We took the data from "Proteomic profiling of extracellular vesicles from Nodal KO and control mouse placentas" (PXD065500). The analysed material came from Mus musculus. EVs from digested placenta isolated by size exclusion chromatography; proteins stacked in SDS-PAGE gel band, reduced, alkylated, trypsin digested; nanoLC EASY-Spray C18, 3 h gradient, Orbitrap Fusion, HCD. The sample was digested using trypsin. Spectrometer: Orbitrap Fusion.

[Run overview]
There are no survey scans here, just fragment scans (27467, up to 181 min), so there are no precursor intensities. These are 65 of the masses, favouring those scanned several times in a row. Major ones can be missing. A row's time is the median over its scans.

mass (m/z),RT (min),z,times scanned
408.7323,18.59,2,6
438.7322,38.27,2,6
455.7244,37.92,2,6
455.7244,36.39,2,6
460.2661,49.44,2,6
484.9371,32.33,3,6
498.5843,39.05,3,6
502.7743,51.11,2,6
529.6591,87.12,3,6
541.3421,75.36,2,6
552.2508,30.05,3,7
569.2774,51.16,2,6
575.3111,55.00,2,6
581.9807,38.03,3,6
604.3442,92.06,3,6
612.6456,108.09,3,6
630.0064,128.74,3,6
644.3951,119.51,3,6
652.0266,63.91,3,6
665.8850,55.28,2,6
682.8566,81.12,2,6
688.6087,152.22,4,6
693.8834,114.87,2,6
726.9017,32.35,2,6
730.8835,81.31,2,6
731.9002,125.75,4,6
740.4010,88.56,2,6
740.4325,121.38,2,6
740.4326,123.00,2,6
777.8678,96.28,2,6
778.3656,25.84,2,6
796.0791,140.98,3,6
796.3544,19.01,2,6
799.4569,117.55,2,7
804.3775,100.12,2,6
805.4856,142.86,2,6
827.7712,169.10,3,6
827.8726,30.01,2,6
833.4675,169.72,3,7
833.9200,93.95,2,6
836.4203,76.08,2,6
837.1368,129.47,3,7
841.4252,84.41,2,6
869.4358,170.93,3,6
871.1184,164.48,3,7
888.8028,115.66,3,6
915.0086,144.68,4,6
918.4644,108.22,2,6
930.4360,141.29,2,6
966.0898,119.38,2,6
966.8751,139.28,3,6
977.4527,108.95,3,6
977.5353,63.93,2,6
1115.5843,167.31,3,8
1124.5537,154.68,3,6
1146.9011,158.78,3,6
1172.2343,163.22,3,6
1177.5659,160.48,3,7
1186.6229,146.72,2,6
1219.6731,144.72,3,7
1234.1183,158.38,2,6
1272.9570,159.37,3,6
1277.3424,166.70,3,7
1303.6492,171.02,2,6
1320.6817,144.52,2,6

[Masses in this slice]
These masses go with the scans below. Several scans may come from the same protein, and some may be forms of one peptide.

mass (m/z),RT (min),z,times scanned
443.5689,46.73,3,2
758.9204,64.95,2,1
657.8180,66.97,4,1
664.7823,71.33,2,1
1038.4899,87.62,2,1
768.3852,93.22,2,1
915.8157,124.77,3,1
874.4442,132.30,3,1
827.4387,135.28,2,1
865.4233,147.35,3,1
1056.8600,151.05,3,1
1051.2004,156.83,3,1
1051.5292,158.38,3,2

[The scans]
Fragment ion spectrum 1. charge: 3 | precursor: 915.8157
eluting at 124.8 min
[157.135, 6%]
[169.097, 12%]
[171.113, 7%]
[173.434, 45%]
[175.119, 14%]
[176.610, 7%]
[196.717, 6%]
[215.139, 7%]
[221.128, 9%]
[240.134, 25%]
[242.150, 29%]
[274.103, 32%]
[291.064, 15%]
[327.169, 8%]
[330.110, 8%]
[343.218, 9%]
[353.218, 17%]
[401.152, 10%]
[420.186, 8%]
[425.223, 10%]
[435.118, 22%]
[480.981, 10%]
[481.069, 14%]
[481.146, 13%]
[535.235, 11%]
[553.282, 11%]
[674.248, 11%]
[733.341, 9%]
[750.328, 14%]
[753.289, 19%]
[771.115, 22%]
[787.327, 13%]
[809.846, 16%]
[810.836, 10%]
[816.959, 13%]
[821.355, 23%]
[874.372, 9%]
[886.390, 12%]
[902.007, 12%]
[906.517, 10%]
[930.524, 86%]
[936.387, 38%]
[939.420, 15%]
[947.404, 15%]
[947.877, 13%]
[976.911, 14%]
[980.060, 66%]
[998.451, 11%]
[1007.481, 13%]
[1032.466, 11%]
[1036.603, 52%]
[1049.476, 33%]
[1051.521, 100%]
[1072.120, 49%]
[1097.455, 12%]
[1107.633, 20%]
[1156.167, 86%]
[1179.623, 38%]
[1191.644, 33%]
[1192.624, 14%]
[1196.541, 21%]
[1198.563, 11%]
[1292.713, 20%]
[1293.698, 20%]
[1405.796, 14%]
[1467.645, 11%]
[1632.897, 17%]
First choice: SGEC[+58.0055]PAALVGGINLLLKPNTSVQFMK 90%
Fragment annotation: 169.097 is internal PA, 171.113 is internal GI, 240.134 is internal PAA, 274.103 is b3, 291.064 is internal EC[+58.0055], 330.110 is internal C[+58.0055]PA, 353.218 is internal PAAL, 401.152 is internal C[+58.0055]PAA, 425.223 is y3, 435.118 is b4, 553.282 is y4, 674.248 is b7, 787.327 is b8, 816.959 is y14(2+), 886.390 is b9, 902.007 is y16(2+), 930.524 is y17(2+), 980.060 is y18(2+), 1036.603 is y19(2+), 1051.521 is y9, 1072.120 is y20(2+), 1107.633 is y21(2+), 1156.167 is y22(2+), 1179.623 is y10, 1292.713 is y11, 1293.698 is y11 13C, 1405.796 is y12, 1632.897 is y14

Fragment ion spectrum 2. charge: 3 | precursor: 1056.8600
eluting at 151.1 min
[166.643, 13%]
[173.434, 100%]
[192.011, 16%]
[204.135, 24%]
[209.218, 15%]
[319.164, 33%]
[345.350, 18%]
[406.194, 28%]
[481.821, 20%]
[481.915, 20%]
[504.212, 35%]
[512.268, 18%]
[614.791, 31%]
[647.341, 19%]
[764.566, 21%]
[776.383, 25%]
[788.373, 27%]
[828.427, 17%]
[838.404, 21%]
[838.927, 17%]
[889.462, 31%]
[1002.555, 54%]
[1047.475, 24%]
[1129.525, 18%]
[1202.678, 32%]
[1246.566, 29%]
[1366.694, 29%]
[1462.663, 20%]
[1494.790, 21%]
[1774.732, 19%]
First choice: VGEM[+15.9949]APPNAYTVTDLVEYSIIIEQLSN[+0.9840]GK 90%
Fragment annotation: 204.135 is y2, 319.164 is y3, 406.194 is y4, 504.212 is b5, 647.341 is y6, 776.383 is y7, 889.462 is y8, 1002.555 is y9, 1129.525 is b11-H2O, 1202.678 is y11, 1246.566 is b12, 1462.663 is b14, 1494.790 is y13

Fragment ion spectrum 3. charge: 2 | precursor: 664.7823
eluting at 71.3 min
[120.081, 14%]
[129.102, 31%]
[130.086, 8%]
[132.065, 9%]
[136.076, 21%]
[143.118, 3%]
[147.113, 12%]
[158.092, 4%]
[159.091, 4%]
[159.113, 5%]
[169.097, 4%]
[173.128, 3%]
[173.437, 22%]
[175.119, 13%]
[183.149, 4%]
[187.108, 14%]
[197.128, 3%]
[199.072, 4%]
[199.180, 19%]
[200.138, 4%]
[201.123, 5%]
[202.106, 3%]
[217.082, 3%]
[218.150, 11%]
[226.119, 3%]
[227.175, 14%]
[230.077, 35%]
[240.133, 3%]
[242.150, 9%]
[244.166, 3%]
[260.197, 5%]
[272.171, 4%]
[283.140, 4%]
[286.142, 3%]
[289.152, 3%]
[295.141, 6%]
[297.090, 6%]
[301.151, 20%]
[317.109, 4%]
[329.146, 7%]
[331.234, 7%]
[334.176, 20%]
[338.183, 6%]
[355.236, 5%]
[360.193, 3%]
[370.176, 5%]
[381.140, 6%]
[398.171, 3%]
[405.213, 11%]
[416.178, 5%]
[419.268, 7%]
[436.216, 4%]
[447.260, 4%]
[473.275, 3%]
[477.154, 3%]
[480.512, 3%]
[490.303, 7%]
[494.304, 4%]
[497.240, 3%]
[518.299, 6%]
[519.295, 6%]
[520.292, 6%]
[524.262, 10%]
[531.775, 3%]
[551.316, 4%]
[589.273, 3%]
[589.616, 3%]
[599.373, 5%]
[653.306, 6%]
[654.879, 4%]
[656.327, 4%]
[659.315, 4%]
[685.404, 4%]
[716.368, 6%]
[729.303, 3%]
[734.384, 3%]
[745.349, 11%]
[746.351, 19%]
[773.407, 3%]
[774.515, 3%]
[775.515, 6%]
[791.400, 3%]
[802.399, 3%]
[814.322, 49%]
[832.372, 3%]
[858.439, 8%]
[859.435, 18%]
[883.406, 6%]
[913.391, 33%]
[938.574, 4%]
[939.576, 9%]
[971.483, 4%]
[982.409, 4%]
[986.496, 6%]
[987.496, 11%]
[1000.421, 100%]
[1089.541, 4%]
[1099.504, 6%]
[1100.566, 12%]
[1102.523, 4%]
First choice: GGDVSVC[+58.0055]EWYR 90%
Fragment annotation: 136.076 is Imm-Y, 158.092 is y1-NH3, 159.091 is Imm-W, 175.119 is y1, 230.077 is b3, 301.151 is a4, 329.146 is b4, 338.183 is y2, 398.171 is b5-H2O, 416.178 is b5, 497.240 is b6-H2O, 524.262 is y3, 653.306 is y4, 814.322 is y5, 913.391 is y6, 982.409 is y7-H2O, 1000.421 is y7

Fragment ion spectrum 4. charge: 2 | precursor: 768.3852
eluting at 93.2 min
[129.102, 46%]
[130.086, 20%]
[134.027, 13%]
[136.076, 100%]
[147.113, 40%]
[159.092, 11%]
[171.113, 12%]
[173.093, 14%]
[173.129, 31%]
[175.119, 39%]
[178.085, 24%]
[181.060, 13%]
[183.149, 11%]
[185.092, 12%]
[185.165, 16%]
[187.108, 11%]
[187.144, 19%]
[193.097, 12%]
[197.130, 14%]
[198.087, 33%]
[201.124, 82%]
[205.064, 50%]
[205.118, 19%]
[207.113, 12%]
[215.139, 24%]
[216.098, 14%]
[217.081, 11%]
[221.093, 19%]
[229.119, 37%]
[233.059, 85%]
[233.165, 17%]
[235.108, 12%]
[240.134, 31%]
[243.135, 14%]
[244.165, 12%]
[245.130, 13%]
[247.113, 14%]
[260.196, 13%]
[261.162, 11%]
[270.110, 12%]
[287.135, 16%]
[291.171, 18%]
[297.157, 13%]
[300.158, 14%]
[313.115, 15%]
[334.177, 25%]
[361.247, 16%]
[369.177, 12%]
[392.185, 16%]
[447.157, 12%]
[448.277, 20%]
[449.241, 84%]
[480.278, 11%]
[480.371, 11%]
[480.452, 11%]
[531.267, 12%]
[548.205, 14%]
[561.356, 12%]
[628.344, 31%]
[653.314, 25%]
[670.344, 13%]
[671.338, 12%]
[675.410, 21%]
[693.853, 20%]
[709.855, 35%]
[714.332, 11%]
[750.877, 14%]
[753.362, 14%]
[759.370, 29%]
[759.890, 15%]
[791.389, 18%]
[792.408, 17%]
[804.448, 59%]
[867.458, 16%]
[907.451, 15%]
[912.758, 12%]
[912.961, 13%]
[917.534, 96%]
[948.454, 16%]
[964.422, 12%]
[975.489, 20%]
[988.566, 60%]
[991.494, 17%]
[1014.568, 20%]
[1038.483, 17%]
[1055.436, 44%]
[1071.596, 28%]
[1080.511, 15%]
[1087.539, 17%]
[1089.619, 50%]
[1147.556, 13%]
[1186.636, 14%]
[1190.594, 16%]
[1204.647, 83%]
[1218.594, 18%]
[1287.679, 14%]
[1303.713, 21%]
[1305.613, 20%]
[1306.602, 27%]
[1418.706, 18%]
First choice: AC[+58.0055]VDTALENLSTLK 90%
Fragment annotation: 129.102 is y1-H2O, 130.086 is y1-NH3, 147.113 is y1, 205.064 is a2, 233.059 is b2, 260.196 is y2, 361.247 is y3, 447.157 is b4, 448.277 is y4, 548.205 is b5, 561.356 is y5, 675.410 is y6, 759.370 is parent-H2O(2+), 804.448 is y7, 917.534 is y8, 988.566 is y9, 1071.596 is y10-H2O, 1089.619 is y10, 1186.636 is y11-H2O, 1204.647 is y11, 1303.713 is y12

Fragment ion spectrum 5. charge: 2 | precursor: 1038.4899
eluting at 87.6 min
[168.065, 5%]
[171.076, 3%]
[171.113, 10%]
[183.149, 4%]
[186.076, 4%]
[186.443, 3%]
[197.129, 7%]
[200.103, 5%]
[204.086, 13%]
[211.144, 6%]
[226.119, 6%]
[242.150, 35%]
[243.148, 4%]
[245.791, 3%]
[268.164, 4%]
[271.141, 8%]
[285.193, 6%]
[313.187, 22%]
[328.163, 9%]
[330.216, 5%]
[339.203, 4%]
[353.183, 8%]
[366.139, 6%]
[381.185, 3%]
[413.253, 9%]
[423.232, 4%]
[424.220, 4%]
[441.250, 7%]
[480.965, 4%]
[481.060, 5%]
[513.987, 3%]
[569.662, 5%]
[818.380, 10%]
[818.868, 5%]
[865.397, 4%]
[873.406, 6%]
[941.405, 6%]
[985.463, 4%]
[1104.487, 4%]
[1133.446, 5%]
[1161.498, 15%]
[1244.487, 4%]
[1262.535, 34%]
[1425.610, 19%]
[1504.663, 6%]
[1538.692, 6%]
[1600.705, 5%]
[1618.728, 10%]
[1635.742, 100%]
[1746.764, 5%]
First choice: GIAAQPLYTGYC[+58.0055]NYENKI 90%
Fragment annotation: 171.113 is b2, 183.149 is internal PL-CO, 200.103 is internal AQ, 211.144 is internal PL, 226.119 is internal QP, 242.150 is b3, 243.148 is internal NK, 271.141 is internal AAQ, 285.193 is a4, 313.187 is b4, 339.203 is internal QPL, 413.253 is a5, 423.232 is b5-H2O, 424.220 is b5-NH3, 441.250 is b5, 818.380 is y13(2+), 818.868 is y13(2+) 13C, 873.406 is y14-H2O(2+), 941.405 is y7, 1104.487 is y8, 1161.498 is y9, 1262.535 is y10, 1425.610 is y11, 1538.692 is y12, 1618.728 is y13-NH3, 1635.742 is y13, 1746.764 is y14-NH3

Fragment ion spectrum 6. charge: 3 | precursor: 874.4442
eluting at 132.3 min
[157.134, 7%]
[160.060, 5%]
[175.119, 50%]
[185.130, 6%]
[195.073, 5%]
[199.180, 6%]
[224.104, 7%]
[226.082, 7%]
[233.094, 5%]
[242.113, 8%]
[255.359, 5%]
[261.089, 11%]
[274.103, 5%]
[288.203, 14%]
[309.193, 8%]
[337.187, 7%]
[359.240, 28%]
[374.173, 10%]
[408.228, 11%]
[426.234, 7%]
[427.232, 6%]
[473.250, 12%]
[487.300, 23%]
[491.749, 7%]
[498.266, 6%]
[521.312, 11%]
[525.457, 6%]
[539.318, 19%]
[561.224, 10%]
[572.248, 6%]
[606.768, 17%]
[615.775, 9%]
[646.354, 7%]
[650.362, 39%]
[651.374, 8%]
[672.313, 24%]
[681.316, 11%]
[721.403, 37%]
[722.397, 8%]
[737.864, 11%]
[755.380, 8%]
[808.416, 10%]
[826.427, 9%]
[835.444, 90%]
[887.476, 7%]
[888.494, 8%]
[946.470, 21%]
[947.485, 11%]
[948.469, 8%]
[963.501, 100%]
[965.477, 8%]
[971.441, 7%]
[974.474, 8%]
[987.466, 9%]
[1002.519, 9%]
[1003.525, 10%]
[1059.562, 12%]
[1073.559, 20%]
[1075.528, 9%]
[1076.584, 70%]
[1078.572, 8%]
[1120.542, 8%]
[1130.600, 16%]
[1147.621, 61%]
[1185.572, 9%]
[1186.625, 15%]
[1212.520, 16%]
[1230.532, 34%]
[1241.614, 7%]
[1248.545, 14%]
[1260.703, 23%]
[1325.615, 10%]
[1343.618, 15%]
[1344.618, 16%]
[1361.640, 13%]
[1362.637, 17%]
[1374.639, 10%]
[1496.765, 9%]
First choice: GPSIALDTAC[+58.0055]SSSLLALQNAYQAIR 90%
Fragment annotation: 157.134 is internal IA-CO, 175.119 is y1, 185.130 is internal IA, 224.104 is b3-H2O, 242.113 is b3, 288.203 is y2, 337.187 is b4-H2O, 359.240 is y3, 408.228 is b5-H2O, 426.234 is b5, 427.232 is internal ALQN, 487.300 is y4, 521.312 is b6-H2O, 539.318 is b6, 650.362 is y5, 651.374 is y5 13C, 721.403 is y6, 722.397 is y13-NH3(2+), 808.416 is b9-H2O, 826.427 is b9, 835.444 is y7, 946.470 is y8-NH3, 947.485 is y8-NH3 13C, 963.501 is y8, 1059.562 is y9-NH3, 1076.584 is y9, 1130.600 is y10-NH3, 1147.621 is y10, 1230.532 is b13-H2O, 1248.545 is b13, 1260.703 is y11, 1343.618 is b14-H2O, 1344.618 is b14-H2O 13C

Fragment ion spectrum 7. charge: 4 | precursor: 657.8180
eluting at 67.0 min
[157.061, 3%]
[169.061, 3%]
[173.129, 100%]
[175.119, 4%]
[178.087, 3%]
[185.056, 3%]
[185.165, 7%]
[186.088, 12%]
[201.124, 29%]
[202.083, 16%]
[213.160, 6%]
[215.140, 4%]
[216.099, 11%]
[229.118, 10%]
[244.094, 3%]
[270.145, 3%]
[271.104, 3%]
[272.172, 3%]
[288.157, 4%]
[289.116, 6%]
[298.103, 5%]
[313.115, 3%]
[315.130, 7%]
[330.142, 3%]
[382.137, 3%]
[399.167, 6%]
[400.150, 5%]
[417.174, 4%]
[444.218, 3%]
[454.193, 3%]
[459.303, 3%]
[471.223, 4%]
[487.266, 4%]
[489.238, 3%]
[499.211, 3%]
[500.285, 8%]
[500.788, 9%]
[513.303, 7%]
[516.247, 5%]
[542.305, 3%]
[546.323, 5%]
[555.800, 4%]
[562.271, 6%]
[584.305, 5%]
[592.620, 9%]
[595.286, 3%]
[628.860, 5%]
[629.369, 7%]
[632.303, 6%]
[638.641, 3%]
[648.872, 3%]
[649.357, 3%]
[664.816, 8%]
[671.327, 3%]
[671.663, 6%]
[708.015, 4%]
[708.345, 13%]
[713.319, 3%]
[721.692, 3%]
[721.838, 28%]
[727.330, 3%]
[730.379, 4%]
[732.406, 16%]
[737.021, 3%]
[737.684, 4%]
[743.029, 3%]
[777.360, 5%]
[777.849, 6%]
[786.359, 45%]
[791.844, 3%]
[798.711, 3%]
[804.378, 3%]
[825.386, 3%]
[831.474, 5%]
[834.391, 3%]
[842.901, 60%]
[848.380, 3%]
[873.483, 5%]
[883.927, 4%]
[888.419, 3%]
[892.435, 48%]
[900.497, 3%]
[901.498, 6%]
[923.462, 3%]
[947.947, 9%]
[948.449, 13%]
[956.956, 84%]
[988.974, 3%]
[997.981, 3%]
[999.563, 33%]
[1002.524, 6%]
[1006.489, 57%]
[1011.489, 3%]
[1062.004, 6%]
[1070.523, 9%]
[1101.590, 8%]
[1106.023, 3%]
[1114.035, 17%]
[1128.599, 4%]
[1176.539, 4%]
First choice: SISNSQVEVLENC[+58.0055]GHSVVMERPR 90%
Fragment annotation: 173.129 is a2, 175.119 is y1, 185.165 is internal VL-CO, 201.124 is b2, 202.083 is internal SN, 213.160 is internal VL, 216.099 is internal SQ, 229.118 is internal VE, 244.094 is internal EN, 270.145 is b3-H2O, 271.104 is internal SNS-H2O, 272.172 is y2, 288.157 is b3, 289.116 is internal SNS, 330.142 is internal NSQ, 417.174 is internal SNSQ, 471.223 is b5-H2O, 487.266 is y8(2+), 489.238 is b5, 555.800 is y9(2+), 562.271 is y14(3+), 584.305 is y10(2+), 595.286 is y15(3+), 664.816 is y11(2+), 671.327 is y17(3+), 671.663 is y17(3+) 13C, 713.319 is y12-NH3(2+), 721.838 is y12(2+), 743.029 is y19(3+), 777.360 is y13-H2O(2+), 777.849 is y13-NH3(2+), 786.359 is y13(2+), 834.391 is y14-NH3(2+), 842.901 is y14(2+), 883.927 is y15-NH3(2+), 892.435 is y15(2+), 947.947 is y16-H2O(2+), 948.449 is y16-NH3(2+), 956.956 is y16(2+), 997.981 is y17-NH3(2+), 1006.489 is y17(2+), 1062.004 is y18-NH3(2+), 1070.523 is y18(2+), 1114.035 is y19(2+)

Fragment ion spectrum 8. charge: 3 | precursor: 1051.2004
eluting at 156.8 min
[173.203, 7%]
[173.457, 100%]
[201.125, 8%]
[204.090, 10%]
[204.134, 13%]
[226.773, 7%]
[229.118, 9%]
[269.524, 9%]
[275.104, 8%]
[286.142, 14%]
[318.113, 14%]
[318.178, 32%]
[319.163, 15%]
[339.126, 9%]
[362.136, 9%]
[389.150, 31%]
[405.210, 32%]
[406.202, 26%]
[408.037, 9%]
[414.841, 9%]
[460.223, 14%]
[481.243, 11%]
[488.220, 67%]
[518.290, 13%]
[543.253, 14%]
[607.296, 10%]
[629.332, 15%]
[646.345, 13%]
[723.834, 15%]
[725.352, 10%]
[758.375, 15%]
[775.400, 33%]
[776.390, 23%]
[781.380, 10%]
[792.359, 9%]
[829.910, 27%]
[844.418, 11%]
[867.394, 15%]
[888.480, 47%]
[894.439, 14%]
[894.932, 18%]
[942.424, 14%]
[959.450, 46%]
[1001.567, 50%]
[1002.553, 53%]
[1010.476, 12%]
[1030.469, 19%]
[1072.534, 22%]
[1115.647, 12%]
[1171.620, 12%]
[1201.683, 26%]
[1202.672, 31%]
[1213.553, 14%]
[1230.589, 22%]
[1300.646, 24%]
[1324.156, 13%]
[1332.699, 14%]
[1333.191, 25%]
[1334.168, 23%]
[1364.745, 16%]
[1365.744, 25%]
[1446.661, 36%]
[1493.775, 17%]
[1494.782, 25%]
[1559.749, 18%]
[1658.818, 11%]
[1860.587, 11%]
First choice: VGEMAPPNAYTVTDLVEYSIIIEQLSNGK 99%
Fragment annotation: 201.125 is internal TV, 204.134 is y2, 229.118 is internal DL, 286.142 is b3, 318.113 is internal GEM, 318.178 is y3, 389.150 is internal GEMA, 405.210 is y4, 460.223 is a5, 488.220 is b5, 518.290 is y5, 543.253 is internal PPNAY, 629.332 is y6-NH3, 646.345 is y6, 758.375 is y7-NH3, 775.400 is y7, 776.390 is y7 13C, 867.394 is b9, 888.480 is y8, 1001.567 is y9, 1030.469 is b10, 1201.683 is y11, 1202.672 is y11 13C, 1213.553 is b12-NH3, 1230.589 is b12, 1332.699 is y24(2+), 1333.191 is y24(2+) 13C, 1364.745 is y12, 1365.744 is y12 13C, 1446.661 is b14, 1493.775 is y13, 1494.782 is y13 13C, 1559.749 is b15, 1658.818 is b16

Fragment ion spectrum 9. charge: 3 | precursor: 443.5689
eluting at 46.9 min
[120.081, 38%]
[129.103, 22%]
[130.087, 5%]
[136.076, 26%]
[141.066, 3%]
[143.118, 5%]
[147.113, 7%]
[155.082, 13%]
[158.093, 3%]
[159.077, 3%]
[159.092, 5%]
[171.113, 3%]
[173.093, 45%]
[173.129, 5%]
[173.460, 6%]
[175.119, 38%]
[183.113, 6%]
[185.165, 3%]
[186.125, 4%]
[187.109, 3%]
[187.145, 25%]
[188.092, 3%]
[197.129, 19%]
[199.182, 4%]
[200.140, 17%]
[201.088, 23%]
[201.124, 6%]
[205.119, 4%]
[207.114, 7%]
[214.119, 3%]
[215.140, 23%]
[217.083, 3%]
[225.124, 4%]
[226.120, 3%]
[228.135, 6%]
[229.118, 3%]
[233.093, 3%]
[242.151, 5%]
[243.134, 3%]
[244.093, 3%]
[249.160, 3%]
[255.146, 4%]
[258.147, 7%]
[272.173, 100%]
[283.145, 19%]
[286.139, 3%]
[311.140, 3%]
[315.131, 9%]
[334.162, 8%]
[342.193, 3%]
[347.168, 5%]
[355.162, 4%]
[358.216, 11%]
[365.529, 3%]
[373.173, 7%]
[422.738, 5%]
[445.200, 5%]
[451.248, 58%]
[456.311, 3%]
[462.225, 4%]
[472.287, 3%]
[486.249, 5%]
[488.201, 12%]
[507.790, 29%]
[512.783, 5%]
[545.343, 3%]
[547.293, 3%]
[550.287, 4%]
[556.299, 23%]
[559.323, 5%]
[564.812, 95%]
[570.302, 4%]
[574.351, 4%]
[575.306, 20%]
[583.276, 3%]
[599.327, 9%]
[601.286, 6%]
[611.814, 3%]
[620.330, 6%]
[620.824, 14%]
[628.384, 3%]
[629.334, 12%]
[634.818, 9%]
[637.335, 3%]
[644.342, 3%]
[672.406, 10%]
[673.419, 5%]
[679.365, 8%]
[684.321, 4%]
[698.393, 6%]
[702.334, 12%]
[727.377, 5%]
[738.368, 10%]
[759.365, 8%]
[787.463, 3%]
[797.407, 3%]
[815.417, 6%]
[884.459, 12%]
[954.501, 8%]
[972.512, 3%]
First choice: AENLGEVLRGDR 90%
Fragment annotation: 158.093 is y1-NH3, 173.093 is a2, 175.119 is y1, 201.088 is b2, 243.134 is y4-H2O(2+), 286.139 is internal GEV, 315.131 is b3, 347.168 is y3, 358.216 is y6(2+), 422.738 is y7(2+), 451.248 is y8(2+), 486.249 is y4-NH3, 507.790 is y9(2+), 556.299 is y10-NH3(2+), 564.812 is y10(2+), 599.327 is y5-NH3, 620.330 is y11-H2O(2+), 620.824 is y11-NH3(2+), 629.334 is y11(2+), 698.393 is y6-NH3, 884.459 is y8-NH3

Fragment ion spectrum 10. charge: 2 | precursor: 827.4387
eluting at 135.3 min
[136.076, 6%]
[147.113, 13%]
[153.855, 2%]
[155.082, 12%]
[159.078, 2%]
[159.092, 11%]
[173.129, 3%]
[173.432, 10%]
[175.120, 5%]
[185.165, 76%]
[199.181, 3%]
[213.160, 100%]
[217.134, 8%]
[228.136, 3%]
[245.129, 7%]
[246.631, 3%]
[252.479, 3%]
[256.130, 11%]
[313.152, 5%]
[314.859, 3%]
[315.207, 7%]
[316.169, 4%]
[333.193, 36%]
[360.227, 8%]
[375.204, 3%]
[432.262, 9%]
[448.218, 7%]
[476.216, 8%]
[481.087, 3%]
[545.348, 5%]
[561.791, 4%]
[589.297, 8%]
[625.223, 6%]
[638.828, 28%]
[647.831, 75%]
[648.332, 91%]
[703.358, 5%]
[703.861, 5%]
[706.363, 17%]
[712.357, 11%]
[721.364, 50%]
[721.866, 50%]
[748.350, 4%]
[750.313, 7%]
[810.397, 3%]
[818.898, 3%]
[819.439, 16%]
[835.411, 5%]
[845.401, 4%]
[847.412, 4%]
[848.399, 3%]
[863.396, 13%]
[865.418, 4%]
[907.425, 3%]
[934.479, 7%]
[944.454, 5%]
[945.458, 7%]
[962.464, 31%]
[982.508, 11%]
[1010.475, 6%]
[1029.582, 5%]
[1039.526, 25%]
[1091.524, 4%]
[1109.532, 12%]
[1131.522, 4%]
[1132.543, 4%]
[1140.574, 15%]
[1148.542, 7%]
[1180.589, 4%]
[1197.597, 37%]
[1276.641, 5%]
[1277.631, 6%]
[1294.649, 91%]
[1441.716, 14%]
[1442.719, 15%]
First choice: VIFPGTGYLC[+58.0055]LVWK 90%
Fragment annotation: 136.076 is Imm-Y, 147.113 is y1, 155.082 is internal PG, 159.078 is internal GT, 159.092 is Imm-W, 185.165 is a2, 213.160 is b2, 217.134 is internal FP-CO, 245.129 is internal FP, 256.130 is internal PGT, 313.152 is internal PGTG, 316.169 is y2-NH3, 333.193 is y2, 360.227 is b3, 432.262 is y3, 476.216 is internal PGTGY, 545.348 is y4, 561.791 is y9-H2O(2+), 589.297 is internal PGTGYL, 638.828 is y11-H2O(2+), 647.831 is y11(2+), 648.332 is y11(2+) 13C, 706.363 is y5, 712.357 is y12-H2O(2+), 721.364 is y12(2+), 721.866 is y12(2+) 13C, 819.439 is y6, 982.508 is y7, 1039.526 is y8, 1091.524 is b10-H2O, 1109.532 is b10, 1140.574 is y9, 1197.597 is y10, 1276.641 is y11-H2O, 1277.631 is y11-NH3, 1294.649 is y11, 1441.716 is y12, 1442.719 is y12 13C

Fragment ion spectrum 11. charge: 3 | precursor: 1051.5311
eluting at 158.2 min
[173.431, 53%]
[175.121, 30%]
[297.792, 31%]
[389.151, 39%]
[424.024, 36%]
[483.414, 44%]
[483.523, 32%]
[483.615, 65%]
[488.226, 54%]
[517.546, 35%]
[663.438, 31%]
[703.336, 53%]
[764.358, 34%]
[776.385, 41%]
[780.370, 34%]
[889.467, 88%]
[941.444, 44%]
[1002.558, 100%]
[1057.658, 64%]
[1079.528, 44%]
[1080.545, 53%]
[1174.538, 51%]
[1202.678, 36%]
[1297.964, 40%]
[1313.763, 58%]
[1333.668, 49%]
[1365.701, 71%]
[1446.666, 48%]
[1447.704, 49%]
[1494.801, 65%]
Relative to scan 8, the neutral mass is about 0.99 Da heavier. The peaks in common include scan 8's b5 and b14. Moved by the same mass: scan 8's y7 to 776.385, y8 to 889.467, y9 to 1002.558, y11 to 1202.678.
First choice: VGEMAPPNAYTVTDLVEYSIIIEQLSN[+0.9840]GK 85% or VGEMAPPNAYTVTDLVEYSIIIEQ[+0.9840]LSNGK 5%
Localization is not certain.
Fragment annotation (top candidate): 389.151 is internal GEMA, 488.226 is b5, 776.385 is y7, 889.467 is y8, 1002.558 is y9, 1202.678 is y11, 1365.701 is y12, 1446.666 is b14, 1494.801 is y13

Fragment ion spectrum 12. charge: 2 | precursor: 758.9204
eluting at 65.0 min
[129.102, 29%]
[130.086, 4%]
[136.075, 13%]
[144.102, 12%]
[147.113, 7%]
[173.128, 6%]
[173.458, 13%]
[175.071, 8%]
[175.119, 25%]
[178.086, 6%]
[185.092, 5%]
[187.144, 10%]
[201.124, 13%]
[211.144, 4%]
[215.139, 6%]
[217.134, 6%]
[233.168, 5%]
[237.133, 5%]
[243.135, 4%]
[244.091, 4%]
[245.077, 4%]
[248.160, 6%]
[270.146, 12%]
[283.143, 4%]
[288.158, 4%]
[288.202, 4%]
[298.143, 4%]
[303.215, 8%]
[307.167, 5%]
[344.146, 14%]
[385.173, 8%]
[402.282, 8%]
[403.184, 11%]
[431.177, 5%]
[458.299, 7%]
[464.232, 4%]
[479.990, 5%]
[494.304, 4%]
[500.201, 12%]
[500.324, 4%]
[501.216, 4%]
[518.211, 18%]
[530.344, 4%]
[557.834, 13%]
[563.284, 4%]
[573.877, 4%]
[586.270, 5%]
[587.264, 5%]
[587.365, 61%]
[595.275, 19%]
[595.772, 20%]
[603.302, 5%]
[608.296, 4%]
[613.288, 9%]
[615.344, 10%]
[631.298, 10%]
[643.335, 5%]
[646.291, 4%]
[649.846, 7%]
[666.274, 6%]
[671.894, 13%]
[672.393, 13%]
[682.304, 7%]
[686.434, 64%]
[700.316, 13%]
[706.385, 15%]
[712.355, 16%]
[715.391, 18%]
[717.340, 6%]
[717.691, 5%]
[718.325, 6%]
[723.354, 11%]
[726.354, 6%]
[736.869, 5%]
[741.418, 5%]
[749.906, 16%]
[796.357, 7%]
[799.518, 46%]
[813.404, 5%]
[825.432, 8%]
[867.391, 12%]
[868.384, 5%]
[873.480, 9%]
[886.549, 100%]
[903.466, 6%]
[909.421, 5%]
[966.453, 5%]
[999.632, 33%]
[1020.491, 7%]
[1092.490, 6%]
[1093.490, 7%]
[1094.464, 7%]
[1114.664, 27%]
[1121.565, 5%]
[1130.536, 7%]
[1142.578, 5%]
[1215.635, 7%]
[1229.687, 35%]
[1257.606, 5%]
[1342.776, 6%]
First choice: SSLDDLSIVGQVKR 99%
Fragment annotation: 173.128 is internal SL-CO, 175.071 is b2, 175.119 is y1, 201.124 is internal SL, 270.146 is b3-H2O, 288.158 is b3, 303.215 is y2, 344.146 is internal LDD, 385.173 is b4-H2O, 402.282 is y3, 403.184 is b4, 431.177 is internal SLDD, 500.201 is b5-H2O, 500.324 is y9(2+), 518.211 is b5, 530.344 is y4, 557.834 is y10(2+), 587.365 is y5, 603.302 is a6, 613.288 is b6-H2O, 615.344 is y11(2+), 631.298 is b6, 671.894 is y12(2+), 672.393 is y12(2+) 13C, 686.434 is y6, 700.316 is b7-H2O, 718.325 is b7, 749.906 is parent-H2O(2+), 799.518 is y7, 813.404 is b8-H2O, 886.549 is y8, 999.632 is y9, 1114.664 is y10, 1229.687 is y11, 1342.776 is y12

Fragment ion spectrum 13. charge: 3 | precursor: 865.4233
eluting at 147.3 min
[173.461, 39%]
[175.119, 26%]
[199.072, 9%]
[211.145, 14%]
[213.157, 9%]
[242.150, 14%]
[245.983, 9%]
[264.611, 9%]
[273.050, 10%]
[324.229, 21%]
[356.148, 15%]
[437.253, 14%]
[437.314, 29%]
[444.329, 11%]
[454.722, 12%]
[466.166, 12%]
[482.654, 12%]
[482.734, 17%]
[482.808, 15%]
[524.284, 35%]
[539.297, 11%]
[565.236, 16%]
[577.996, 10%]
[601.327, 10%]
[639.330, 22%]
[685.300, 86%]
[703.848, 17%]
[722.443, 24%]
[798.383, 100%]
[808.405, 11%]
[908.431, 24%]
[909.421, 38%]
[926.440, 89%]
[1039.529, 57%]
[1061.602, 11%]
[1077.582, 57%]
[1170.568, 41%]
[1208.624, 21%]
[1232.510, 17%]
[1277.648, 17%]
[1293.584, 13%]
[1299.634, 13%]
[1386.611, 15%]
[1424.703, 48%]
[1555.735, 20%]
First choice: IPLIPSTPEEMSEMLQLC[+58.0055]SYVR 90%
Fragment annotation: 175.119 is y1, 211.145 is b2, 242.150 is internal LQ, 324.229 is b3, 356.148 is internal PEE, 437.253 is y3, 437.314 is b4, 454.722 is y7-H2O(2+), 524.284 is y4, 685.300 is y5, 722.443 is b7, 798.383 is y6, 908.431 is y7-H2O, 909.421 is y7-NH3, 926.440 is y7, 1039.529 is y8, 1077.582 is b10, 1170.568 is y9, 1208.624 is b11, 1277.648 is b12-H2O, 1424.703 is b13, 1555.735 is b14

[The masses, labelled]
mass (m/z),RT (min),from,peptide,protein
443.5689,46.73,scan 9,AENLGEVLRGDR,Tm9sf4
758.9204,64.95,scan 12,SSLDDLSIVGQVKR,Abhd6
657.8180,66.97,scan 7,SISNSQVEVLENC[+58.0055]GHSVVMERPR,Abhd6
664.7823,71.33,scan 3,GGDVSVC[+58.0055]EWYR,Cox6b1
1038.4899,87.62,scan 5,GIAAQPLYTGYC[+58.0055]NYENKI,Hexb
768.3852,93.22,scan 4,AC[+58.0055]VDTALENLSTLK,Fasn
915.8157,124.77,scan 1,SGEC[+58.0055]PAALVGGINLLLKPNTSVQFMK,Fasn
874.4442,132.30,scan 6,GPSIALDTAC[+58.0055]SSSLLALQNAYQAIR,Fasn
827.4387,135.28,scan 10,VIFPGTGYLC[+58.0055]LVWK,Fasn
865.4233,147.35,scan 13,IPLIPSTPEEMSEMLQLC[+58.0055]SYVR,Abhd6
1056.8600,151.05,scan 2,VGEM[+15.9949]APPNAYTVTDLVEYSIIIEQLSN[+0.9840]GK,Ddost
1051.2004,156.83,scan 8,VGEMAPPNAYTVTDLVEYSIIIEQLSNGK,Ddost
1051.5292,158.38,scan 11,VGEMAPPNAYTVTDLVEYSIIIEQLSN[+0.9840]GK (site uncertain),Ddost

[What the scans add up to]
- Scans 1, 4, 6 and 10: 4 peptides of Fatty acid synthase (Fasn, P19096). These scans cover residues 152-202, 884-897 and 1221-1234 of its 2504 residues.
- Scans 7, 12 and 13: 3 peptides of Monoacylglycerol lipase ABHD6 (Abhd6, Q8R2Y0). These scans cover residues 114-127, 200-221 and 292-314 of its 336 residues.